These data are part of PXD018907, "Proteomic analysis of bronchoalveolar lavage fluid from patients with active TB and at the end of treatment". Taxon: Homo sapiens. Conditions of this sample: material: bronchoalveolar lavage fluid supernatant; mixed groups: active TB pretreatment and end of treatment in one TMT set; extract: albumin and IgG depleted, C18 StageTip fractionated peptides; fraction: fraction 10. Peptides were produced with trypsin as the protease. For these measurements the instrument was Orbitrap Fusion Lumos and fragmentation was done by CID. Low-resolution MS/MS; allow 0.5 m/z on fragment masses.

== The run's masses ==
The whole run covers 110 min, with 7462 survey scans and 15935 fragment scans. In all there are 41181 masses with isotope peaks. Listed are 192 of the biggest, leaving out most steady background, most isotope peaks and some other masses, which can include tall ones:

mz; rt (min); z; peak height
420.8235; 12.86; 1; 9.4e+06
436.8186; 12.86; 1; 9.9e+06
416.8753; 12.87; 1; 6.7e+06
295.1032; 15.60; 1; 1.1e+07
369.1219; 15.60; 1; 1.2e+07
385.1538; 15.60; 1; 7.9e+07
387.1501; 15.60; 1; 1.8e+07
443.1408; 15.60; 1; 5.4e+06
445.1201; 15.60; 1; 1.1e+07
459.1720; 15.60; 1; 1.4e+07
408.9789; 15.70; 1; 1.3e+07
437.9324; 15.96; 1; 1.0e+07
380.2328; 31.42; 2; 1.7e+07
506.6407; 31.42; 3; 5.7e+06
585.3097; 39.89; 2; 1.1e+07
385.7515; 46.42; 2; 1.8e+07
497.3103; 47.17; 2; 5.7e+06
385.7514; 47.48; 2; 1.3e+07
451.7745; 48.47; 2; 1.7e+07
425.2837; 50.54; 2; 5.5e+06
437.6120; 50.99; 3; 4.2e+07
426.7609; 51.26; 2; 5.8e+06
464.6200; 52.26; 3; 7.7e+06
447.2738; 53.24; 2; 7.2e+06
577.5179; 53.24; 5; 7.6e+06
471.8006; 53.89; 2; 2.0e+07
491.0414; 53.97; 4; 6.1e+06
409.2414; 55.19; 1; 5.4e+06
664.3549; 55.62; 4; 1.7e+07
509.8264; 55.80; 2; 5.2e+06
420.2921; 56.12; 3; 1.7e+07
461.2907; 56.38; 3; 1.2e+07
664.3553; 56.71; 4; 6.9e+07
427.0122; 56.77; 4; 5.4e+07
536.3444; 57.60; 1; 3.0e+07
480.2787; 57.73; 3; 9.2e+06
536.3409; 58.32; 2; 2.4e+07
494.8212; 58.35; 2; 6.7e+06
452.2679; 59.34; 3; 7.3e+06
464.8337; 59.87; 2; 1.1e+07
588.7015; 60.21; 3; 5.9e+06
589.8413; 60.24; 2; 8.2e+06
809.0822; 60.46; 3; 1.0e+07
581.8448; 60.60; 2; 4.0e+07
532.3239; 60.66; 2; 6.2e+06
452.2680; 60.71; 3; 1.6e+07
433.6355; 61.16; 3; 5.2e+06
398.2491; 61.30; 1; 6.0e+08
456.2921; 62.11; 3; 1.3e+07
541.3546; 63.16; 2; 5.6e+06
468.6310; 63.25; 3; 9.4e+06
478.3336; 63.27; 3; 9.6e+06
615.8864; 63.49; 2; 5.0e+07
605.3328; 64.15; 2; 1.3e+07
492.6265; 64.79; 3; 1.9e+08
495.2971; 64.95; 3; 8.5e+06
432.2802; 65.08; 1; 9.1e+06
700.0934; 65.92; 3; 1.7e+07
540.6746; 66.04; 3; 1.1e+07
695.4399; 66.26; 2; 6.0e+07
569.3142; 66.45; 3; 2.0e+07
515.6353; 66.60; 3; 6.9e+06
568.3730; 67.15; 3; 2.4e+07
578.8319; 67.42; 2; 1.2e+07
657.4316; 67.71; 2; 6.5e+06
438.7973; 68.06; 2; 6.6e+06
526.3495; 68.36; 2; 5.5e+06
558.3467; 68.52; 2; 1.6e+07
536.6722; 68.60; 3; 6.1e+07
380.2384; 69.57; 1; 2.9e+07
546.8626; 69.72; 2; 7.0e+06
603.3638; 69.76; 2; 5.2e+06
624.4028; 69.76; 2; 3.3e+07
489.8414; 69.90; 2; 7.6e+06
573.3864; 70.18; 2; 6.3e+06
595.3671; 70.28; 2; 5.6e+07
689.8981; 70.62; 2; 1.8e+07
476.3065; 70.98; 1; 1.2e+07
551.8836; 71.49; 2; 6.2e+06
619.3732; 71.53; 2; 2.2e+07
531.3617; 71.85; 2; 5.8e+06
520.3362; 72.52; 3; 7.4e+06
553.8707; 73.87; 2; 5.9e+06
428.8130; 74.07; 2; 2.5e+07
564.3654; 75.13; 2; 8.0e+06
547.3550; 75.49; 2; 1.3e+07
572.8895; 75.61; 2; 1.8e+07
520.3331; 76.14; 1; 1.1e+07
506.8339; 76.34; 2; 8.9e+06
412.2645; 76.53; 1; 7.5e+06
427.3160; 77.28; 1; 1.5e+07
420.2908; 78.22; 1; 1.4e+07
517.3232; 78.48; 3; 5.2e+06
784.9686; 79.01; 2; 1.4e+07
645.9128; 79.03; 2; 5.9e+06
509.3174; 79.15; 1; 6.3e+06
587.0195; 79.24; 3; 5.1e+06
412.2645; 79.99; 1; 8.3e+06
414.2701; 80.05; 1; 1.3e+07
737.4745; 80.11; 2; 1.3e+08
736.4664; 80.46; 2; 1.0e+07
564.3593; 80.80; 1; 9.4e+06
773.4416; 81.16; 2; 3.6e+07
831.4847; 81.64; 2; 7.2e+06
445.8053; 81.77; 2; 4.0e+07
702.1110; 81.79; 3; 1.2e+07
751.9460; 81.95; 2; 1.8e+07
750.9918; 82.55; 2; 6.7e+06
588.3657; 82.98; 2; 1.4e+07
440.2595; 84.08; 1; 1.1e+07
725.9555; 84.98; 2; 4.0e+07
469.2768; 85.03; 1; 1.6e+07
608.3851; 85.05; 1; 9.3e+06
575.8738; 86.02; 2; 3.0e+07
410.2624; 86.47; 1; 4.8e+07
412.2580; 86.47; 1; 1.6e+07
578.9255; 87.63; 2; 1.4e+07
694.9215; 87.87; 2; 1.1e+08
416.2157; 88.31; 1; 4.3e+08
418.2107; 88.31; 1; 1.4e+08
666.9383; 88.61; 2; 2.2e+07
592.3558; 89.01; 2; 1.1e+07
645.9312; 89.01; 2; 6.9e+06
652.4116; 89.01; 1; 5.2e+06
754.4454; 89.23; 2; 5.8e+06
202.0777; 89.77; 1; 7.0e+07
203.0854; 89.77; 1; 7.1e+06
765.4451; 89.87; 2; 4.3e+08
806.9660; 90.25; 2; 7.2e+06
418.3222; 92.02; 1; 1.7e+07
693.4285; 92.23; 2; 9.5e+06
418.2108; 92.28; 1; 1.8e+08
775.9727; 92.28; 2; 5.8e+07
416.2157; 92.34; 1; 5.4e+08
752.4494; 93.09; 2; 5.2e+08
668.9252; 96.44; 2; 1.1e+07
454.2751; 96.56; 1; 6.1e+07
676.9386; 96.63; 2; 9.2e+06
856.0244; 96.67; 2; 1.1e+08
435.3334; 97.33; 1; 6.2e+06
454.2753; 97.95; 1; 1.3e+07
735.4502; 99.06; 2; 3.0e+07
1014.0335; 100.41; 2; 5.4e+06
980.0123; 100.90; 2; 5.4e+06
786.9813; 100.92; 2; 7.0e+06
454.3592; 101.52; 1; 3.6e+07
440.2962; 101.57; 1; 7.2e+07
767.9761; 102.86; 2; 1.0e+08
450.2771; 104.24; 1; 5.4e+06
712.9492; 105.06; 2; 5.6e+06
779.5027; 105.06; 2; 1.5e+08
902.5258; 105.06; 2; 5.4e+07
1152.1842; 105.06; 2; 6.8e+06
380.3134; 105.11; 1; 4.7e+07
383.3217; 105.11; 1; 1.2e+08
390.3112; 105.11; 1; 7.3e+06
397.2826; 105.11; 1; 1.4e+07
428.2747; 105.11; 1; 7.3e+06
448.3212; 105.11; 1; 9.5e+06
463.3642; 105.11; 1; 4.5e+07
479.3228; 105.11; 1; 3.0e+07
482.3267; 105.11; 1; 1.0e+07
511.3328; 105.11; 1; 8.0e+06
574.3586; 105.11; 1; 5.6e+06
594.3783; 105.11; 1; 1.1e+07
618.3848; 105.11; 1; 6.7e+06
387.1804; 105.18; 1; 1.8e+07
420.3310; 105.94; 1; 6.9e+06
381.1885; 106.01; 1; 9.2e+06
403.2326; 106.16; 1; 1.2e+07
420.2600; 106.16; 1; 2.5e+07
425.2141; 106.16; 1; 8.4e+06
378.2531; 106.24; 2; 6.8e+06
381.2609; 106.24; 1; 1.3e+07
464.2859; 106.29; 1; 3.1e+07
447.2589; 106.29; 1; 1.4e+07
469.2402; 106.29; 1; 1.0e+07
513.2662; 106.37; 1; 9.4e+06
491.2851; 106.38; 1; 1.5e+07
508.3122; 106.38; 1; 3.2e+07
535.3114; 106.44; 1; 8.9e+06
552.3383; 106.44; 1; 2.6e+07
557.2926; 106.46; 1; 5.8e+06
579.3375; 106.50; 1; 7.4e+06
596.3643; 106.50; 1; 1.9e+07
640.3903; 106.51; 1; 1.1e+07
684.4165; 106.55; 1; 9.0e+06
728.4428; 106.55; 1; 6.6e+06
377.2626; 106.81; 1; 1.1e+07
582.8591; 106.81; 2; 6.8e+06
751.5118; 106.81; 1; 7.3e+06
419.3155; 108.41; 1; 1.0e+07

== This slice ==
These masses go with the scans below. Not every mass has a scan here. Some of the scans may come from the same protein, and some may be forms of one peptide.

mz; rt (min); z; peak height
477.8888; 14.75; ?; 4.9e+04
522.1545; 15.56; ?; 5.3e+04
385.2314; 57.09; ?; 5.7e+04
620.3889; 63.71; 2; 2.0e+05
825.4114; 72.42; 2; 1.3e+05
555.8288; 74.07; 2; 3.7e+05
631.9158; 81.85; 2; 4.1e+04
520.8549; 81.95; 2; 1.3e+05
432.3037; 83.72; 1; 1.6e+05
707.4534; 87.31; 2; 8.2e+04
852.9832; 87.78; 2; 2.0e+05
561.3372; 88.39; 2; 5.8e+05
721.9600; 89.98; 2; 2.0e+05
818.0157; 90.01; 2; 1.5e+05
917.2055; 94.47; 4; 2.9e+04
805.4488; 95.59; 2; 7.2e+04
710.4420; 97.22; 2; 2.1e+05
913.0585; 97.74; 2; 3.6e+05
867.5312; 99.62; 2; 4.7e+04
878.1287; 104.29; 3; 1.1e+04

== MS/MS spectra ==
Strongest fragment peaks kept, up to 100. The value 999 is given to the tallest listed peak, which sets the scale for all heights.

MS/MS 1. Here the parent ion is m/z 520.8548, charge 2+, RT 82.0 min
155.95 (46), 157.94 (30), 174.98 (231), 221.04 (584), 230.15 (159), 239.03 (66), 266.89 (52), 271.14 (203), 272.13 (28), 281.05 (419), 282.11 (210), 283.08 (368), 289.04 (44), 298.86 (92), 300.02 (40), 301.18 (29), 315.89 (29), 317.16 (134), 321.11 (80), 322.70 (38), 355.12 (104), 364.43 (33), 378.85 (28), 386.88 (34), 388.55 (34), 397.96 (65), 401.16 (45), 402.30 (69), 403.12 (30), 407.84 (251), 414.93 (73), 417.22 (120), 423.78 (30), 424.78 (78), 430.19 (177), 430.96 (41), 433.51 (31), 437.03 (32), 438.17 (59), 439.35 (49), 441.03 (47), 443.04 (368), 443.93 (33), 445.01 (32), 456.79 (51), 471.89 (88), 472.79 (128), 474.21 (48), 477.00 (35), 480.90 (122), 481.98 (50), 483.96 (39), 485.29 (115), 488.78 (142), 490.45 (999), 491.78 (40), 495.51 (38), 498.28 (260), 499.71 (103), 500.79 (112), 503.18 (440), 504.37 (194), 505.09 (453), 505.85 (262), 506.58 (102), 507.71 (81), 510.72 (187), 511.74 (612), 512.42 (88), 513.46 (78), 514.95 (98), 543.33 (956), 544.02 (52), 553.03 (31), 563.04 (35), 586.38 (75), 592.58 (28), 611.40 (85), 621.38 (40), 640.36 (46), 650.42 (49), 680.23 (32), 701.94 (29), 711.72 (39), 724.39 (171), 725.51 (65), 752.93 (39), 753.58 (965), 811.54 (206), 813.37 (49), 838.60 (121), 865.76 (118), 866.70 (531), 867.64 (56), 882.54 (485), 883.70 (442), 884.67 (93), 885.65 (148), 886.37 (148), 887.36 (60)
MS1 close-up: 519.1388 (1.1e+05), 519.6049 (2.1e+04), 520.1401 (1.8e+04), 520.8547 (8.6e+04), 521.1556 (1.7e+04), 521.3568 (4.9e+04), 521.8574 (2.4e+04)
Call: (+229.16)-SLLPILR
How sure: 0.99
Protein: N-acetylglucosamine-6-sulfatase (GNS, P15586)
Fragment annotation:
ion	m/z
b5	753.58
b3	543.33
precursor-H2O^2	511.74
b6	866.70
y4	498.28
y1	174.98
y2-NH3	271.14
b2	430.19
y6	724.39
b1	317.16
y5	611.40
a2	402.30
b6 M+1	867.64
b4	640.36
y3	401.16

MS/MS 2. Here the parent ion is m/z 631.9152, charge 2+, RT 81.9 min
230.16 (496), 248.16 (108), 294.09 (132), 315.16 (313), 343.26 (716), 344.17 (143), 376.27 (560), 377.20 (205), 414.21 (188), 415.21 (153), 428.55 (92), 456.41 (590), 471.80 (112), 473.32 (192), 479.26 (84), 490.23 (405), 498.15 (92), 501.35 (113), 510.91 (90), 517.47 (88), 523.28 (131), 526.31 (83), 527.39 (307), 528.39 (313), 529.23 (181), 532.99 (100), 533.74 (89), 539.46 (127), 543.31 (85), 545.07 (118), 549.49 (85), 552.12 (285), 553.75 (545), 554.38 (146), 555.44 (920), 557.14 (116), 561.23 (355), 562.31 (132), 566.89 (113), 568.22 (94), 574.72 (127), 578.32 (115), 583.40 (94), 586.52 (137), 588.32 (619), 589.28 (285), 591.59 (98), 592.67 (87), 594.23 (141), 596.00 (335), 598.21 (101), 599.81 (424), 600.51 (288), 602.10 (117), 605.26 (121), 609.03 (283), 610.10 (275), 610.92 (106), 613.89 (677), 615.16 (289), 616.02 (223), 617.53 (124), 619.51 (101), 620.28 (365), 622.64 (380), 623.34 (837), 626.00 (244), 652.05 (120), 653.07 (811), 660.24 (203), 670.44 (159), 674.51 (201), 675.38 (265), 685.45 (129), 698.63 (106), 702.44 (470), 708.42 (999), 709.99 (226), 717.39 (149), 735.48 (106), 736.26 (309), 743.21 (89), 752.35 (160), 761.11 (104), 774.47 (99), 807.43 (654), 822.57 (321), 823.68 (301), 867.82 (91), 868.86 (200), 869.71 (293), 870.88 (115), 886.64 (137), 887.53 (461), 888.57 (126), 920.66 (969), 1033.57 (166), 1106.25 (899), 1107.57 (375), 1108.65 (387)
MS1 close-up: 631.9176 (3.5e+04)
Call: (+229.16)-LLVFANK(+229.16)
How sure: 0.50
Competing matches: (+229.16)-LIVFANK(+229.16) [0.50]
Protein: ADP-ribosylation factor 1 (ARF1, P84077) (or a close relative)
Fragment annotation (top candidate):
ion	m/z
y4	708.42
y6	920.66
b3	555.44
b1	343.26
y5	807.43
b2	456.41
y1	376.27
b4	702.44
b6	887.53
y2	490.23
precursor-H2O^2	622.64
y3	561.23
a1	315.16
a3	527.39
y1 M+1	377.20
y2-NH3	473.32
y3 M+1	562.31
b6 M+1	888.57
y3-H2O	543.31

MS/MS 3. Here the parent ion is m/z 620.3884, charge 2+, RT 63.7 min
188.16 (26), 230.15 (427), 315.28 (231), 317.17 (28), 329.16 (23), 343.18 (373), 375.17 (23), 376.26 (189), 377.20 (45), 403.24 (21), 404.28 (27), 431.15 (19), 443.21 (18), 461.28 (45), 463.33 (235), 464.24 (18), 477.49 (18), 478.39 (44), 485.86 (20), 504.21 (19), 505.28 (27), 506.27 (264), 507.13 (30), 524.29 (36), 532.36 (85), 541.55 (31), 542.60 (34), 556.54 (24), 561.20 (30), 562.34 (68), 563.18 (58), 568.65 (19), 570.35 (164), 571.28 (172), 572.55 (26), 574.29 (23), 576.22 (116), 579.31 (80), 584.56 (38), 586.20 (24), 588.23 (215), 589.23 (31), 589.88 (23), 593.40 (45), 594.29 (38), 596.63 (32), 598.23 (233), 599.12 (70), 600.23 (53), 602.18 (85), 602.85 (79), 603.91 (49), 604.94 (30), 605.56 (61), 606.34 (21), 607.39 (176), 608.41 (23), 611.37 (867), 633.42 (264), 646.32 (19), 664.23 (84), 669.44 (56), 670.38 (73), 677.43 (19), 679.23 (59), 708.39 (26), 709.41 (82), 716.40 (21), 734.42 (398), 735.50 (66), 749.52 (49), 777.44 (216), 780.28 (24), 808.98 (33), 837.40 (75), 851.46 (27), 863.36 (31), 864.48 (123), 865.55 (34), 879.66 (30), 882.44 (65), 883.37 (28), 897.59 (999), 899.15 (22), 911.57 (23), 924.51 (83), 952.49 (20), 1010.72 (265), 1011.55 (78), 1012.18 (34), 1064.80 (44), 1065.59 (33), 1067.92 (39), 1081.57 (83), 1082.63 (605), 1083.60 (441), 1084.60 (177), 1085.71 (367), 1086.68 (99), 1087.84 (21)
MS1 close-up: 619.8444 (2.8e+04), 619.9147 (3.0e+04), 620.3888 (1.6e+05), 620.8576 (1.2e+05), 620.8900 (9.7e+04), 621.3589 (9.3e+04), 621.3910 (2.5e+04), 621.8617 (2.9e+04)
Call: (+229.16)-IYTGLSK(+229.16)
How sure: 0.99
Protein: Zinc-alpha-2-glycoprotein (AZGP1, P25311)
Fragment annotation:
ion	m/z
y6	897.59
precursor-H2O^2	611.37
y5	734.42
b1	343.18
b2	506.27
y4	633.42
y2	463.33
a1	315.28
b5	777.44
y1	376.26
b3	607.39
b6	864.48
b4	664.23
a3	579.31
y5 M+1	735.50
y1 M+1	377.20
a2	478.39
b6 M+1	865.55
b2 M+1	507.13
b3 M+1	608.41
y5-H2O	716.40
b4-H2O	646.32
y2 M+1	464.24

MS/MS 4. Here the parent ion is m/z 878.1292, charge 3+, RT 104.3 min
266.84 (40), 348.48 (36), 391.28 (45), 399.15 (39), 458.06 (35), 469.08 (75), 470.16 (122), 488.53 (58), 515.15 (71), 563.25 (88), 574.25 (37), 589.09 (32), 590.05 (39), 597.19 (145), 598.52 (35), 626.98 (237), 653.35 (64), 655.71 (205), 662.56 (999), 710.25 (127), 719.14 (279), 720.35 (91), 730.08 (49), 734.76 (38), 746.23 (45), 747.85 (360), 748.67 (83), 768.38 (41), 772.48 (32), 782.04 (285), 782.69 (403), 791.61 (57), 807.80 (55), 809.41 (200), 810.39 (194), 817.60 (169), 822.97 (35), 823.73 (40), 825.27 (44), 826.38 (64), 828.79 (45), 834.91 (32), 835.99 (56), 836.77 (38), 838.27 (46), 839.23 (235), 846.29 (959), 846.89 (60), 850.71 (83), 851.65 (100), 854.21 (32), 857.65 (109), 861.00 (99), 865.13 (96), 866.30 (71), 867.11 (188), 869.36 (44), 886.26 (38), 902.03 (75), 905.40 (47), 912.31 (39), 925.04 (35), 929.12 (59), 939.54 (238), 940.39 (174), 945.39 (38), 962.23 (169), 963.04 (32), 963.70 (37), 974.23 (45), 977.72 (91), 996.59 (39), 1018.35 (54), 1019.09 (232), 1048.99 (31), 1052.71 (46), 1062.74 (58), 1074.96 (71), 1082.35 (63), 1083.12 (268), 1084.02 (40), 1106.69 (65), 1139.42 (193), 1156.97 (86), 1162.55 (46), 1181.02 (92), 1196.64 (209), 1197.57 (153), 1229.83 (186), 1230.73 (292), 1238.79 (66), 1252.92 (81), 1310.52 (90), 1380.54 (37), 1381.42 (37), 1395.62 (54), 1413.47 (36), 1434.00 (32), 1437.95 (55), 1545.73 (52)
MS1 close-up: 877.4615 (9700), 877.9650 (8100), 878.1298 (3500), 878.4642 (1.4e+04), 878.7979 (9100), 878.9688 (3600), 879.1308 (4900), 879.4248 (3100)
Call: (+229.16)-HVEDVPAFQALGSLNDLQFFR
How sure: 0.99
Protein: Zinc-alpha-2-glycoprotein (AZGP1, P25311)
Fragment annotation:
ion	m/z
b10^2	662.56
b12^2	747.85
b13-H2O^2	782.04
b11^2	719.14
y7	939.54
b9^2	626.98
y10	1196.64
y11^2	655.71
b5	809.41
y9	1139.42
b20^2	1229.83
y7 M+1	940.39
y17^2 or b16^2	962.23
y10 M+1	1197.57
y4	597.19
y5 or b4	710.25
y7^2	470.16
y3	469.08
y6	825.27
y16^2	912.31
y12	1380.54
y12 M+1	1381.42

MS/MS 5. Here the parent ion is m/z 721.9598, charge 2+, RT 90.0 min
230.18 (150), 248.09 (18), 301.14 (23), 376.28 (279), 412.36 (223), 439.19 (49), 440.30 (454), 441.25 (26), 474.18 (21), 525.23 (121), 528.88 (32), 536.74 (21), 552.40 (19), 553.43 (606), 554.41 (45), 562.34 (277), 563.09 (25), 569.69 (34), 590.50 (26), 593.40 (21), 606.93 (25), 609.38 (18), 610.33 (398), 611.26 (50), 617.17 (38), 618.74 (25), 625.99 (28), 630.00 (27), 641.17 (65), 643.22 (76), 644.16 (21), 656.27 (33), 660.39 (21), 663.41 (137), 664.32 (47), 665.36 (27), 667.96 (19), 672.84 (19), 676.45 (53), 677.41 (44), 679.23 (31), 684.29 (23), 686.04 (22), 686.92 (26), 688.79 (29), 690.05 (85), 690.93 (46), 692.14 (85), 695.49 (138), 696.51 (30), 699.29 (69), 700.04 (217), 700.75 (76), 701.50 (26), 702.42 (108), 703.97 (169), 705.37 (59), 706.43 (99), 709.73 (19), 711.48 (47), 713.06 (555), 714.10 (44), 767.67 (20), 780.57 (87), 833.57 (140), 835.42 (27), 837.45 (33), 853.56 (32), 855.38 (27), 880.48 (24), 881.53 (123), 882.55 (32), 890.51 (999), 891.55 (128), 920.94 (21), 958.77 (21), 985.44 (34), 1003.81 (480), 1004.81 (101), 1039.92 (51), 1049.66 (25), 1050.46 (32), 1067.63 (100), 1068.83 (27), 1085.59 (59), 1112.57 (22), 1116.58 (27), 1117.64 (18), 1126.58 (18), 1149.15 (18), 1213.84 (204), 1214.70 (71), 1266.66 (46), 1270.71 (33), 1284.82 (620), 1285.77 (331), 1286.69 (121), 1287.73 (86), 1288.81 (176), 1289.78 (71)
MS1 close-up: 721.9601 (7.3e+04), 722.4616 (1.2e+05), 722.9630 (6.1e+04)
Call: (+229.16)-PLIGLGTWK(+229.16)
How sure: 0.99
Protein: Aldo-keto reductase family 1 member A1 (AKR1A1, P14550) (or a close relative)
Fragment annotation:
ion	m/z
y6	890.51
b3	553.43
precursor-H2O^2	713.06
y7	1003.81
b2	440.30
b4	610.33
y1	376.28
y2	562.34
a2	412.36
y5	833.57
a5	695.49
y3	663.41
y6 M+1	891.55
b7	881.53
y4-H2O	702.42
y7 M+1	1004.81
b8	1067.63
b6	780.57
b4 M+1	611.26
y3 M+1	664.32
b3 M+1	554.41
b7 M+1	882.55
a7	853.56
b8 M+1	1068.83
b2 M+1	441.25
b8-H2O	1049.66

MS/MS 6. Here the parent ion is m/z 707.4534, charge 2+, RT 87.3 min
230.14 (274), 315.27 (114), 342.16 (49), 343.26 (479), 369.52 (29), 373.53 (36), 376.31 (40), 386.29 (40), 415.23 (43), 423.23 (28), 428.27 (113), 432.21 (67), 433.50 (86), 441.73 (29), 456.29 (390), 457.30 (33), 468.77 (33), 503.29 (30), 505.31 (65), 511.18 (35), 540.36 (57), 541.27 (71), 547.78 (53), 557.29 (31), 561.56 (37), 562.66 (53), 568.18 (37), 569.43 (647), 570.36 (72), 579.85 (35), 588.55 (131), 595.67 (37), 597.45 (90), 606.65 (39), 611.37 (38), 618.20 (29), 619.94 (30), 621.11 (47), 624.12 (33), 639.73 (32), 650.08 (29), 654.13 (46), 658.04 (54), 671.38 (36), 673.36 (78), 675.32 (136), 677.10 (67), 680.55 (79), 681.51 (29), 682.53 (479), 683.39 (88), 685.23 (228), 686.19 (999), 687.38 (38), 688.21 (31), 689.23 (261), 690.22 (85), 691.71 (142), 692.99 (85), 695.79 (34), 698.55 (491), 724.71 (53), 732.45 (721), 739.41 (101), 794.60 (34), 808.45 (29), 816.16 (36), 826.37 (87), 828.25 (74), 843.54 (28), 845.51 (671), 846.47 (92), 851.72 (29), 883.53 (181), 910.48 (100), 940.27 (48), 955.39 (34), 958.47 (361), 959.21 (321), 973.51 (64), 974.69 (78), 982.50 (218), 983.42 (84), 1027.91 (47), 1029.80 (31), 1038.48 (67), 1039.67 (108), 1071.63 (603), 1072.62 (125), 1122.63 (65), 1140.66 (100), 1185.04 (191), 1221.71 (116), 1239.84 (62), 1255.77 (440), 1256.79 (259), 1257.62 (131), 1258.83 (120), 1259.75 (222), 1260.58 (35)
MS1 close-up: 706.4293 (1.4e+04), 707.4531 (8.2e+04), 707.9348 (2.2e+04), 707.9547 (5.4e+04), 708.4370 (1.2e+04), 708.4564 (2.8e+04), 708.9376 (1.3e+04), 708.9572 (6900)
Call: (+229.16)-LLLLGSGVGTVR
How sure: 0.99
Protein: WD repeat-containing protein 91 (WDR91, A4D1P6)
Fragment annotation:
ion	m/z
y8	732.45
y9	845.51
b3	569.43
y11	1071.63
precursor-H2O^2	698.55
b1	343.26
b4	682.53
b2	456.29
y10	958.47
b8	982.50
b7	883.53
y7	675.32
y11 M+1	1072.62
b11-H2O	1221.71
a1	315.27
a2	428.27
b9	1039.67
b5	739.41
b10	1140.66
y9 M+1	846.47
b4 M+1	683.39
b8 M+1	983.42
y4	432.21
b10-H2O	1122.63
b11	1239.84
y4-NH3	415.23
b2 M+1	457.30
b6-H2O	808.45
y9^2	423.23

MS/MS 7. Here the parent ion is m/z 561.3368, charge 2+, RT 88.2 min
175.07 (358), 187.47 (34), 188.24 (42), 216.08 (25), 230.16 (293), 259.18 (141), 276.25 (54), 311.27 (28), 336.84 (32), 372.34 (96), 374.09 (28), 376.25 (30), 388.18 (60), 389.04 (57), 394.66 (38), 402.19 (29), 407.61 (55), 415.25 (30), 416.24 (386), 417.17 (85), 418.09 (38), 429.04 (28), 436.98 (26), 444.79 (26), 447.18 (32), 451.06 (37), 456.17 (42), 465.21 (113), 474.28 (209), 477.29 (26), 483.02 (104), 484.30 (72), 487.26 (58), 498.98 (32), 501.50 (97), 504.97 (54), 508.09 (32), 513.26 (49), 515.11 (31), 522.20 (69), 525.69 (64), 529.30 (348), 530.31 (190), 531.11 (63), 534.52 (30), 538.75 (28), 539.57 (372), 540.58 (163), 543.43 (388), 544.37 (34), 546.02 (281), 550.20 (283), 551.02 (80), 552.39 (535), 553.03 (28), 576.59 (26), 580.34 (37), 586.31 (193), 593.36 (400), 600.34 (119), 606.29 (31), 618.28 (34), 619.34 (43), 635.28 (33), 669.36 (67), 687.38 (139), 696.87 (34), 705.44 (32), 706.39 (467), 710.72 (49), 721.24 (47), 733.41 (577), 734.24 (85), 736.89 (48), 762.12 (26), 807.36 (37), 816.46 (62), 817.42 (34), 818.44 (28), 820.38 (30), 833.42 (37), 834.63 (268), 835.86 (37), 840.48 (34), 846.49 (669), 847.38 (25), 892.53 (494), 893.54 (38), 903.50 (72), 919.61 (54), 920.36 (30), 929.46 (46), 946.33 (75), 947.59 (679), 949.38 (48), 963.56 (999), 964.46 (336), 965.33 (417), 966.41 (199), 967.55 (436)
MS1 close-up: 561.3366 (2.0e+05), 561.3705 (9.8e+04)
Call: (+229.16)-WIGFLTR
How sure: 0.98
Protein: Acid ceramidase (ASAH1, Q13510)
Fragment annotation:
ion	m/z
b6	947.59
b5	846.49
b4	733.41
precursor-H2O^2	552.39
y6	706.39
y5	593.36
b1	416.24
y1	175.07
b2	529.30
b3	586.31
y2-NH3	259.18
b4 M+1	734.24
b1 M+1	417.17
a1	388.18
y2	276.25
b6-H2O	929.46
b5 M+1	847.38

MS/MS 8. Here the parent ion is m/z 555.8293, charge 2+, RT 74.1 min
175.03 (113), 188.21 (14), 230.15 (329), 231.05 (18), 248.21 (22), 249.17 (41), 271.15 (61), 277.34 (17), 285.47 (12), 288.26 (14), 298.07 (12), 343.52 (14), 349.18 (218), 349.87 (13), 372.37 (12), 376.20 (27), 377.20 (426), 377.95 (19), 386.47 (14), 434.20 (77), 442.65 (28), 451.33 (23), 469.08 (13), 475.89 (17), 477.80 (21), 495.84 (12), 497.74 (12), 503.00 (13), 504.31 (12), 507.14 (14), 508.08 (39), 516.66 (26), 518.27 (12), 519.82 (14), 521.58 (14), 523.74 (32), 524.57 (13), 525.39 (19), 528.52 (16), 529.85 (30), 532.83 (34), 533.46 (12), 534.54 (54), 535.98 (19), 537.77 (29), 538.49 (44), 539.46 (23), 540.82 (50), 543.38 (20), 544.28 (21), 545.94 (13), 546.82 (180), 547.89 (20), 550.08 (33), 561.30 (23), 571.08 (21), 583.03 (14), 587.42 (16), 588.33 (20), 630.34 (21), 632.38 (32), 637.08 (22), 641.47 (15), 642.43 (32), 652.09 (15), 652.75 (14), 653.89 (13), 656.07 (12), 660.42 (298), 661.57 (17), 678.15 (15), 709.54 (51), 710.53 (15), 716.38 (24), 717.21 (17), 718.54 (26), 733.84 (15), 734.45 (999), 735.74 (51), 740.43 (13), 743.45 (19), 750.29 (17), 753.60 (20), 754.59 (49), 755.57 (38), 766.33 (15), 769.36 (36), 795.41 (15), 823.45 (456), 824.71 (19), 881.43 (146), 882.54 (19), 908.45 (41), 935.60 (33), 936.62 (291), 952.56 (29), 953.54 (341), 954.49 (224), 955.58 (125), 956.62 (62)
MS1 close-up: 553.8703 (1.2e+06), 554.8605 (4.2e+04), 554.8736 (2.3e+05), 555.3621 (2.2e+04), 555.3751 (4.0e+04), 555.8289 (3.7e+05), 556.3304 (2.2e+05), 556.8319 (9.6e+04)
Call: (+229.16)-FPSVYLR
How sure: 0.99
Protein: Scavenger receptor cysteine-rich domain-containing protein DMBT1 (DMBT1, Q9UGM3)
Fragment annotation:
ion	m/z
y6	734.45
b5	823.45
b1	377.20
b4	660.42
b6	936.62
a1	349.18
precursor-H2O^2	546.82
y1	175.03
y3-NH3	434.20
y2-NH3	271.15
b4-H2O	642.43
a4	632.38
y6-H2O	716.38
b3	561.30
y3	451.33
b4 M+1	661.57

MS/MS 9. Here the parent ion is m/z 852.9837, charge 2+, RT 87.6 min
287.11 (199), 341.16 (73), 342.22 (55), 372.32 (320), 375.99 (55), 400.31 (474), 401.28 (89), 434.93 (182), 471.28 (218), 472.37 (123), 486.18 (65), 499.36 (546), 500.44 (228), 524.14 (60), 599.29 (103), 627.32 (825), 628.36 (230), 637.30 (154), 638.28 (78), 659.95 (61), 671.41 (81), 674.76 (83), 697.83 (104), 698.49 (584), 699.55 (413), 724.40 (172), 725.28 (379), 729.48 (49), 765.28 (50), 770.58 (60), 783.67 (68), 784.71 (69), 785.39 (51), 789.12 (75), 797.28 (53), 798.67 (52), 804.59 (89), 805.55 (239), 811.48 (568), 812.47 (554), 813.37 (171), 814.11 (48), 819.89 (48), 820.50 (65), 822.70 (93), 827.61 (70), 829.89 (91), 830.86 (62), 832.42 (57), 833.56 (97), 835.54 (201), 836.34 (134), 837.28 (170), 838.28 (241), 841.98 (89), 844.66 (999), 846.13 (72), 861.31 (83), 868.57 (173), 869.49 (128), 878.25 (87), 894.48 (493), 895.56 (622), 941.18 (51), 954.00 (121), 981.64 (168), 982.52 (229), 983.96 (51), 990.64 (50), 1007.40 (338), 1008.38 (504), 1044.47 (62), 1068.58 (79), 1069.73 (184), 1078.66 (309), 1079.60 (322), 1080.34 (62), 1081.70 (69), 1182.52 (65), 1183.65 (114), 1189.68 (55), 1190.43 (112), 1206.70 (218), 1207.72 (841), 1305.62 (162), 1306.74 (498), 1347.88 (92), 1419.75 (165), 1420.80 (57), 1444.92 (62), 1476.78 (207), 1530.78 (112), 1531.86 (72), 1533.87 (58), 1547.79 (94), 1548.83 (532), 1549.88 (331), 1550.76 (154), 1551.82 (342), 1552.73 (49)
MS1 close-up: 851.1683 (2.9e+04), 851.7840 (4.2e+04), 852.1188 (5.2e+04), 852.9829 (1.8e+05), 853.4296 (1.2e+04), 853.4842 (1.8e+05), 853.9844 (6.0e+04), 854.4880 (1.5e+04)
Call: (+229.16)-GLVQALGLSNFNSR
How sure: 0.99
Protein: Aldo-keto reductase family 1 member A1 (AKR1A1, P14550)
Fragment annotation:
ion	m/z
b4	627.32
b5	698.49
b6	811.48
b3	499.36
y8	894.48
b2	400.31
y9	1007.40
a2	372.32
y10	1078.66
b4 M+1	628.36
b3 M+1	500.44
a3	471.28
y11	1206.70
b1	287.11
b7	868.57
y6	724.40
b8	981.64
y12	1305.62
y5	637.30
b13	1530.78
b2 M+1	401.28
b9	1068.58
y5 M+1	638.28
b13 M+1	1531.86
a6	783.67
y7-NH3	820.50
y11-NH3	1189.68

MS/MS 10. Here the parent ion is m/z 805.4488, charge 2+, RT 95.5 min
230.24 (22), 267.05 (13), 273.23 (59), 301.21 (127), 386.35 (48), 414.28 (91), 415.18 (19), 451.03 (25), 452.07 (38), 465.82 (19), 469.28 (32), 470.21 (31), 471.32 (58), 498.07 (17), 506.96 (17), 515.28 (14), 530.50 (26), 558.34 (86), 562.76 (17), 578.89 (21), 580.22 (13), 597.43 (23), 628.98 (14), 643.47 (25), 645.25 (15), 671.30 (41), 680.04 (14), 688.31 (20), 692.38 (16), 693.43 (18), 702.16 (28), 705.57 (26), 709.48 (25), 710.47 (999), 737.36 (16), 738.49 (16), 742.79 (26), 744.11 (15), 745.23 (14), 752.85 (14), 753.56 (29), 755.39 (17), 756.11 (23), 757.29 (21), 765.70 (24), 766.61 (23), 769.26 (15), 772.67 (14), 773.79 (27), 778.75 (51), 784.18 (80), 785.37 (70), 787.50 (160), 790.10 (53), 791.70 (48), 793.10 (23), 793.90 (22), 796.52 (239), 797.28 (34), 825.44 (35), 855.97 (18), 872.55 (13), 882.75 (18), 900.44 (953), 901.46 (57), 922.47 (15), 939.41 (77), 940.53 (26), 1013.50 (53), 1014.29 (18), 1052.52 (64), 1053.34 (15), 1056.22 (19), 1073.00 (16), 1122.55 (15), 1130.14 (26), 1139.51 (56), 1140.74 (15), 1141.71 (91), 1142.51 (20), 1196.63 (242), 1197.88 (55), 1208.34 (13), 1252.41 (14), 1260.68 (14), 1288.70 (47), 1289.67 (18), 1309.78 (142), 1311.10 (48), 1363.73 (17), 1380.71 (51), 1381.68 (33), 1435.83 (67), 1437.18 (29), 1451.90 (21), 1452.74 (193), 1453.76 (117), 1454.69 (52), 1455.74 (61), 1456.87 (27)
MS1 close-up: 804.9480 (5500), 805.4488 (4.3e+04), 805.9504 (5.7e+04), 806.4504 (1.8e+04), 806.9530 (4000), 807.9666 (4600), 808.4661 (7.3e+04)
Against scan 4, this peptide measures about 1022.48 Da lighter. Shared peaks include scan 4's y3, y4, y6, y7, y9 and y10.
Call: (+229.16)-ALGSLNDLQFFR
How sure: 0.99
Protein: Zinc-alpha-2-glycoprotein (AZGP1, P25311)
Fragment annotation:
ion	m/z
y5	710.47
b7	900.44
y10	1196.63
precursor-H2O^2	796.52
y11	1309.78
b1	301.21
b2	414.28
b9	1141.71
b4	558.34
y7	939.41
b11	1435.83
y8	1052.52
a1	273.23
b3	471.32
b7 M+1	901.46
y9	1139.51
b8	1013.50
a2	386.35
b10	1288.70
b5	671.30
y6	825.44
y3	469.28
y7 M+1	940.53
a5	643.47
y4	597.43
b9 M+1	1142.51
b2 M+1	415.18
b10 M+1	1289.67
y8 M+1	1053.34

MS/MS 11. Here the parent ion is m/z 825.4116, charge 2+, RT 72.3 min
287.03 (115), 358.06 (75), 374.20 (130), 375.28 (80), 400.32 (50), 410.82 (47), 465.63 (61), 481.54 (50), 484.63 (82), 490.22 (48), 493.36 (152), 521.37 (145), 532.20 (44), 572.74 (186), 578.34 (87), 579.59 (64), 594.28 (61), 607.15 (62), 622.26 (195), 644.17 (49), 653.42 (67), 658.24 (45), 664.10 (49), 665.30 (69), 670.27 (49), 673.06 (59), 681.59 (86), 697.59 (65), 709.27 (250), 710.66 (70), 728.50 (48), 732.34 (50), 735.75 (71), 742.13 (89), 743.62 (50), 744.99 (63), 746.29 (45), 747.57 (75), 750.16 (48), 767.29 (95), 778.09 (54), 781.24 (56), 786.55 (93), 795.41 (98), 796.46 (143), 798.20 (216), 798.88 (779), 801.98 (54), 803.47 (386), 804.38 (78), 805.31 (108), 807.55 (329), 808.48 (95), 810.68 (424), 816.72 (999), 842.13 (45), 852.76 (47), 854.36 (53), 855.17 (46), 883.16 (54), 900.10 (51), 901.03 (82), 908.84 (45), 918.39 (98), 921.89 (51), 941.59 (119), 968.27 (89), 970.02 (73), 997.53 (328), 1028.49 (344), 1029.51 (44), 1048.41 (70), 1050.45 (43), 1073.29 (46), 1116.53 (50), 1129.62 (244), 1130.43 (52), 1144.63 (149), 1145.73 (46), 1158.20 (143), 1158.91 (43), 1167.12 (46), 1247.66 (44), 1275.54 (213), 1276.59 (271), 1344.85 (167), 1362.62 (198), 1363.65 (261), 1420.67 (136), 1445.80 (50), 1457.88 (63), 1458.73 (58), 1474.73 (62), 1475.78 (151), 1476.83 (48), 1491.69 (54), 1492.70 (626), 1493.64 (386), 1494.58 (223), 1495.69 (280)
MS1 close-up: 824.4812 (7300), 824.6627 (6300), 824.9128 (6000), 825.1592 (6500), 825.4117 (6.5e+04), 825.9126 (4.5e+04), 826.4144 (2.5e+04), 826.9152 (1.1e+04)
Call: (+229.16)-GSFTSSSNFMSIR
How sure: 0.99
Protein: Scavenger receptor cysteine-rich domain-containing protein DMBT1 (DMBT1, Q9UGM3)
Fragment annotation:
ion	m/z
precursor-H2O^2	816.72
y9	1028.49
b8	997.53
y11	1276.59
y12	1363.65
b5	709.27
y10	1129.62
b10	1275.54
b11	1362.62
b4	622.26
a3	493.36
b12	1475.78
b9	1144.63
b3	521.37
b6	796.46
b2	374.20
y8	941.59
b1	287.03
y6	767.29
y5	653.42
a4	594.28
y7	854.36
y10 M+1	1130.43
a9	1116.53
b12 M+1	1476.83
b9 M+1	1145.73
y9 M+1	1029.51

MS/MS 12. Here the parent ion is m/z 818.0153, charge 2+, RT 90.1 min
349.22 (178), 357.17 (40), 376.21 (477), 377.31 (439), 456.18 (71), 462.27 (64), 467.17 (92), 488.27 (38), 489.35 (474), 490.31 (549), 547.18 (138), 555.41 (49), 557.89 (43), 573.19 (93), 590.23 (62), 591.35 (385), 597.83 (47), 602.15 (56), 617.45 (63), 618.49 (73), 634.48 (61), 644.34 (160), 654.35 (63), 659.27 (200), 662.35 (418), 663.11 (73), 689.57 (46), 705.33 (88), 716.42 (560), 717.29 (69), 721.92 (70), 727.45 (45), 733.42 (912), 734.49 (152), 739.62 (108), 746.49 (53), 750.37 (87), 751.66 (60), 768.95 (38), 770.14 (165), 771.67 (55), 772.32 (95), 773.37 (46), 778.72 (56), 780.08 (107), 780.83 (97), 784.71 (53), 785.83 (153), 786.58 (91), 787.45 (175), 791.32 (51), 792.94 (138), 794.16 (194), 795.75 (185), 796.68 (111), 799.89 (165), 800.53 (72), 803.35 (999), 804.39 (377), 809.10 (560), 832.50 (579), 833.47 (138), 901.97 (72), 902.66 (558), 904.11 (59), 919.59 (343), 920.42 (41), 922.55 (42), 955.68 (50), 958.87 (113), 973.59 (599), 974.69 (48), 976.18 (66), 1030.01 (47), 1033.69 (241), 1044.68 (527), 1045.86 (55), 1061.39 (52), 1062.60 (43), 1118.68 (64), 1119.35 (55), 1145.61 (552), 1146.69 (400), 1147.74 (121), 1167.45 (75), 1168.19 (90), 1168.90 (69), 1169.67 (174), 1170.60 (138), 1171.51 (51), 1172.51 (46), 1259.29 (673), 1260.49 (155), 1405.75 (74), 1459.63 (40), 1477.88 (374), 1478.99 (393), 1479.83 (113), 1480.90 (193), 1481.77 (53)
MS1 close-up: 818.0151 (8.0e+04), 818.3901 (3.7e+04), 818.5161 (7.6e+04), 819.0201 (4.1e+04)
Call: (+229.16)-FLTAAVSGGIIK(+229.16)
How sure: 0.99
Protein: Scavenger receptor cysteine-rich domain-containing protein DMBT1 (DMBT1, Q9UGM3)
Fragment annotation:
ion	m/z
y6	803.35
b5	733.42
y8	973.59
b6	832.50
y5	716.42
precursor-H2O^2	809.10
y7	902.66
y10	1145.61
b2	490.31
y9	1044.68
y1	376.21
y2	489.35
b4	662.35
b3	591.35
y6 M+1	804.39
b7	919.59
b9	1033.69
a1	349.22
b4-H2O	644.34
b5 M+1	734.49
b6 M+1	833.47
b3-H2O or y10^2	573.19
a5	705.33
y5 M+1	717.29
a2	462.27
a10	1118.68
a4	634.48
y9 M+1	1045.86
y8-H2O	955.68
y8 M+1	974.69
b7 M+1	920.42

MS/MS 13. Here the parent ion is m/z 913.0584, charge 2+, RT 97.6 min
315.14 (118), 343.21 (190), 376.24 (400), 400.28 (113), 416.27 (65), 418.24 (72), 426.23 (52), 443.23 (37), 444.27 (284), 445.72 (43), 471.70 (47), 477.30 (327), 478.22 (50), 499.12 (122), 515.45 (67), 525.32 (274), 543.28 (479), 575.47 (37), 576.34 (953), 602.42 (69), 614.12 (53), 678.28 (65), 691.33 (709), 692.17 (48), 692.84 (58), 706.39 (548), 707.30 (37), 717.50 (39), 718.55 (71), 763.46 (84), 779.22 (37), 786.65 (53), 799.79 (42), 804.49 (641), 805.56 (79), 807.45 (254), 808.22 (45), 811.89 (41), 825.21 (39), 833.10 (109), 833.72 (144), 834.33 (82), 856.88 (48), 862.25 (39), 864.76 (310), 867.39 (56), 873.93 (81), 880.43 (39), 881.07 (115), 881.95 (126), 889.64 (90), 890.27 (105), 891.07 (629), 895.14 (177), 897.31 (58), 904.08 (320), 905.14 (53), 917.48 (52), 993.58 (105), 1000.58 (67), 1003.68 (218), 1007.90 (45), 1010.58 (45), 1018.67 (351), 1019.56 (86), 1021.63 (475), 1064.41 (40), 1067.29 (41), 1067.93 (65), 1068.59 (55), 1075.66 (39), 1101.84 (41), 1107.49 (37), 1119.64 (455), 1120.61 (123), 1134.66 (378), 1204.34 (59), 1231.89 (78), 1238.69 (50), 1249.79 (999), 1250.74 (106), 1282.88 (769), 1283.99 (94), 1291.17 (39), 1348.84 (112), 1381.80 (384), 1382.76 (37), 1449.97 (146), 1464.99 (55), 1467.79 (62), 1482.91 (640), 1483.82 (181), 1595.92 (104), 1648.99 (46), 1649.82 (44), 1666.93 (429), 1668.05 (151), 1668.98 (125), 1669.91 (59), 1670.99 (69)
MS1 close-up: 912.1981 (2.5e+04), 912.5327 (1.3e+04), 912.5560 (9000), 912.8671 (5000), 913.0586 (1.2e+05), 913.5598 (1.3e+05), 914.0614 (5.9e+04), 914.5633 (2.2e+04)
Call: (+229.16)-LTVYTTLIDVTK(+229.16)
How sure: 0.99
Protein: Acid ceramidase (ASAH1, Q13510)
Fragment annotation:
ion	m/z
b9	1249.79
y3	576.34
y9	1282.88
y4	691.33
y5	804.49
y11	1482.91
b4	706.39
b3	543.28
b7	1021.63
y8	1119.64
y1	376.24
y10	1381.80
b8	1134.66
y7	1018.67
y2	477.30
precursor-H2O^2	904.08
b2	444.27
b3-H2O	525.32
b5	807.45
b7-H2O	1003.68
b1	343.21
y11 M+1	1483.82
y8 M+1	1120.61
a1	315.14
b10	1348.84
b9 M+1	1250.74
a7	993.58
y9 M+1	1283.99
y7 M+1	1019.56
y5 M+1	805.56
a3	515.45
y7-H2O	1000.58
a2	416.27
b2-H2O	426.23
y6	917.48
y2 M+1	478.22
y4 M+1	692.17
y10 M+1	1382.76
b4 M+1	707.30

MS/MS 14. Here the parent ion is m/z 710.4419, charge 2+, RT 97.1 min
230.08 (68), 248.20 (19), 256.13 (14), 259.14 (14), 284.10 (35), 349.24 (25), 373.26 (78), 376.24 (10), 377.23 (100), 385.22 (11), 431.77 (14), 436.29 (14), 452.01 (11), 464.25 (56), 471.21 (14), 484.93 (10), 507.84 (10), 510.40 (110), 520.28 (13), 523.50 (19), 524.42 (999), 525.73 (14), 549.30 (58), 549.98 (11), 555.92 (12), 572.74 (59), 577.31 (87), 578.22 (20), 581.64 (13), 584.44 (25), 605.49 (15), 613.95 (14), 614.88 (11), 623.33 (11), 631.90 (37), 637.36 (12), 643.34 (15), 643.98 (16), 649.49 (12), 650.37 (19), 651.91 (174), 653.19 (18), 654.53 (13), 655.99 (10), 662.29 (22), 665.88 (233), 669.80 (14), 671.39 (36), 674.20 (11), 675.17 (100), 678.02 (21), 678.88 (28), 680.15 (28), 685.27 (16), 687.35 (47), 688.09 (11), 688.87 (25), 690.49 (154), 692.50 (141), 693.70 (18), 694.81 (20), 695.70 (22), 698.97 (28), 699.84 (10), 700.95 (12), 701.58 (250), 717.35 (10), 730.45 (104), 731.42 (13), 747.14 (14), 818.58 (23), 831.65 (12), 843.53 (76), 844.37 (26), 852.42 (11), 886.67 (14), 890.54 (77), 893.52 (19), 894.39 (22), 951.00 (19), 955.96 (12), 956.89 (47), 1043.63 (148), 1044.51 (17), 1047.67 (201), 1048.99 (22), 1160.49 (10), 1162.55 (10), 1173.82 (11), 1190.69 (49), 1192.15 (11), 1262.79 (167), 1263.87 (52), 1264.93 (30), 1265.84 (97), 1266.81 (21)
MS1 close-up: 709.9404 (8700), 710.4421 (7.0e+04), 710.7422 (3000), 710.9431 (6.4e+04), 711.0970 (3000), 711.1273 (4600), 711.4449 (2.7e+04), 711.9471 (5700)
Call: (+229.16)-FSLLK(+229.16)PWA
How sure: 0.99
Protein: Extracellular glycoprotein lacritin (LACRT, Q9GZZ8)
Fragment annotation:
ion	m/z
b5^2	524.42
precursor-H2O^2	701.58
b7^2	665.88
b5	1047.67
b4	690.49
y7	1043.63
y4	730.45
b1	377.23
b3	577.31
y3	373.26
y5	843.53
a3	549.30
b2	464.25
y5 M+1	844.37
a1	349.24
b3 M+1	578.22
y7 M+1	1044.51
y4 M+1	731.42

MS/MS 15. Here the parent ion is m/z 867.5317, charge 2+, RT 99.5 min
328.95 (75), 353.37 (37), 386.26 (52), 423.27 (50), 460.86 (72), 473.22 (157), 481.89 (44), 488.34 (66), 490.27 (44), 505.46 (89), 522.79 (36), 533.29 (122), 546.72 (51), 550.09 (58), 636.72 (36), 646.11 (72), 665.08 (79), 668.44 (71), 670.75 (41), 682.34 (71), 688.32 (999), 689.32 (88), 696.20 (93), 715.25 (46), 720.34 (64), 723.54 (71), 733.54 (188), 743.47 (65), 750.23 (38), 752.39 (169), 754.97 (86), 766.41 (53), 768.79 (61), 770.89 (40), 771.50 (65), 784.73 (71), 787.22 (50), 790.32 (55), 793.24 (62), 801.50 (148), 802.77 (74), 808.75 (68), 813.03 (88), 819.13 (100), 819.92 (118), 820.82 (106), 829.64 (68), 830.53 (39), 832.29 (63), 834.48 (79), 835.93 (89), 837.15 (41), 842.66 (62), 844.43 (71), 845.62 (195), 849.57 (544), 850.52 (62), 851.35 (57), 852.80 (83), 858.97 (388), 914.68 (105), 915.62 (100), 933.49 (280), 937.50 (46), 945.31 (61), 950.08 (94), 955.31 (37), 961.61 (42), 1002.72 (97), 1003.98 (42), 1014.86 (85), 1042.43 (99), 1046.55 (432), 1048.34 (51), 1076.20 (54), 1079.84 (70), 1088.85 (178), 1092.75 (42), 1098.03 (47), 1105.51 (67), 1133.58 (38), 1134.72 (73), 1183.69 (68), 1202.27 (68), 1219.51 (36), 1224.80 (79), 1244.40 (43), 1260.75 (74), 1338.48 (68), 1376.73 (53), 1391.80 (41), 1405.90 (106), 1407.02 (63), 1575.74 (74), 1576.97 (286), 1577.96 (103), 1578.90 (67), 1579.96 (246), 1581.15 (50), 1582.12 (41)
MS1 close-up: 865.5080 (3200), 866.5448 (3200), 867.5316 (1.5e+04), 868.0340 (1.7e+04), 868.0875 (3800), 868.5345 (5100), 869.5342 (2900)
Call: (+229.16)-VGFLSSLLPQSK(+229.16)
How sure: 0.99
Protein: WD repeat-containing protein 91 (WDR91, A4D1P6)
Fragment annotation:
ion	m/z
y4	688.32
b8	1046.55
precursor-H2O^2	858.97
b7	933.49
b5	733.54
y8	1088.85
y5	801.50
b3	533.29
y11	1405.90
y6	914.68
a3	505.46
y4 M+1	689.32
y9-H2O	1183.69
y11 M+1	1407.02
b2	386.26

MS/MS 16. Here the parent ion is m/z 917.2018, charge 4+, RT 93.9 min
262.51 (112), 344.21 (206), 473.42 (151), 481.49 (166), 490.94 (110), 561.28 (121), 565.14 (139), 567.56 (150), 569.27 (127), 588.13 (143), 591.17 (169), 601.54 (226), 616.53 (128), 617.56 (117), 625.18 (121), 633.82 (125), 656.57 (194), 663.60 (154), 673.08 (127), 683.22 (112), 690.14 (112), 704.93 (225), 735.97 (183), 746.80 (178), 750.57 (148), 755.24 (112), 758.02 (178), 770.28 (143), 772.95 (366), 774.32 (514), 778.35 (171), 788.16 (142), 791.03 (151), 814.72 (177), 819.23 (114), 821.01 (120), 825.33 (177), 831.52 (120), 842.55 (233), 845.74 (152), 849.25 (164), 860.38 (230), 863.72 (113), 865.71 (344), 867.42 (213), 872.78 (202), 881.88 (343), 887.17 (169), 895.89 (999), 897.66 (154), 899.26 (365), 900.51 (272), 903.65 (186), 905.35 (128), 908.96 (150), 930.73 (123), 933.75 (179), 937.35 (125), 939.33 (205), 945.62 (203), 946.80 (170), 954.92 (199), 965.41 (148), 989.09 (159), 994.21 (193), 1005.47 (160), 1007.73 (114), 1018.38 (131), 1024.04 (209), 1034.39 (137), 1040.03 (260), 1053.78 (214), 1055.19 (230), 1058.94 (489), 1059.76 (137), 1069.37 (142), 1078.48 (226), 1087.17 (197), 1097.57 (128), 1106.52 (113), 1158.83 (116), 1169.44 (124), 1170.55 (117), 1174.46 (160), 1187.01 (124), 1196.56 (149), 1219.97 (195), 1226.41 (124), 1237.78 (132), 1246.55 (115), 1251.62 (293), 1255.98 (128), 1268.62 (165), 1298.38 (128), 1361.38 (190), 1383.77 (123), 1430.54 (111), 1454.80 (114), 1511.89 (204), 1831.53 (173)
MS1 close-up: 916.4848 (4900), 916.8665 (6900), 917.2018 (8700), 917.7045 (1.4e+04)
Call: no peptide assigned

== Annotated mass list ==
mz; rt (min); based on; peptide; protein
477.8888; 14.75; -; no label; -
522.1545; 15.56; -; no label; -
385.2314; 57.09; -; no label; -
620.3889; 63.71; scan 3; (+229.16)-IYTGLSK(+229.16); AZGP1
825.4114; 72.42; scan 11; (+229.16)-GSFTSSSNFMSIR; DMBT1
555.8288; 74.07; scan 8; (+229.16)-FPSVYLR; DMBT1
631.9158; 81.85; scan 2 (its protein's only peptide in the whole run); (+229.16)-LLVFANK(+229.16) (I or L uncertain); ARF1 (or a close relative) (rests on one peptide)
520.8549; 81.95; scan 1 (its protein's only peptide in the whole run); (+229.16)-SLLPILR; GNS (rests on one peptide)
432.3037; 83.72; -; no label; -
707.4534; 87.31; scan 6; (+229.16)-LLLLGSGVGTVR; WDR91
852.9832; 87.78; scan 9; (+229.16)-GLVQALGLSNFNSR; AKR1A1
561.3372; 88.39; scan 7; (+229.16)-WIGFLTR; ASAH1
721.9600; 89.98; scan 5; (+229.16)-PLIGLGTWK(+229.16); AKR1A1 (or a close relative)
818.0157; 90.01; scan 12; (+229.16)-FLTAAVSGGIIK(+229.16); DMBT1
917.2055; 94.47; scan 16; no label; -
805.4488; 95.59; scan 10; (+229.16)-ALGSLNDLQFFR; AZGP1
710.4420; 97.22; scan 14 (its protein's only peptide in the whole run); (+229.16)-FSLLK(+229.16)PWA; LACRT (rests on one peptide)
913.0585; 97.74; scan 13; (+229.16)-LTVYTTLIDVTK(+229.16); ASAH1
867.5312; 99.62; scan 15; (+229.16)-VGFLSSLLPQSK(+229.16); WDR91
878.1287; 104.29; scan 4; (+229.16)-HVEDVPAFQALGSLNDLQFFR; AZGP1

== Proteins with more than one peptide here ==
- Scans 3, 4 and 10: 3 peptides of Zinc-alpha-2-glycoprotein (AZGP1, P25311). These scans cover residues 33-60 of its 298 residues.
- Scans 5 and 9: 2 peptides of Aldo-keto reductase family 1 member A1 (AKR1A1, P14550). These scans cover residues 15-23 and 154-167 of its 325 residues. 1 of the peptides could also come from a close relative.
- Scans 6 and 15: 2 peptides of WD repeat-containing protein 91 (WDR91, A4D1P6). These scans cover residues 259-270 and 465-476 of its 747 residues.
- Scans 7 and 13: 2 peptides of Acid ceramidase (ASAH1, Q13510). These scans cover residues 248-254 and 367-378 of its 395 residues.
- Scans 8, 11 and 12: 3 peptides of Scavenger receptor cysteine-rich domain-containing protein DMBT1 (DMBT1, Q9UGM3). These scans cover residues 2086-2098, 2196-2207 and 2353-2359 of its 2413 residues.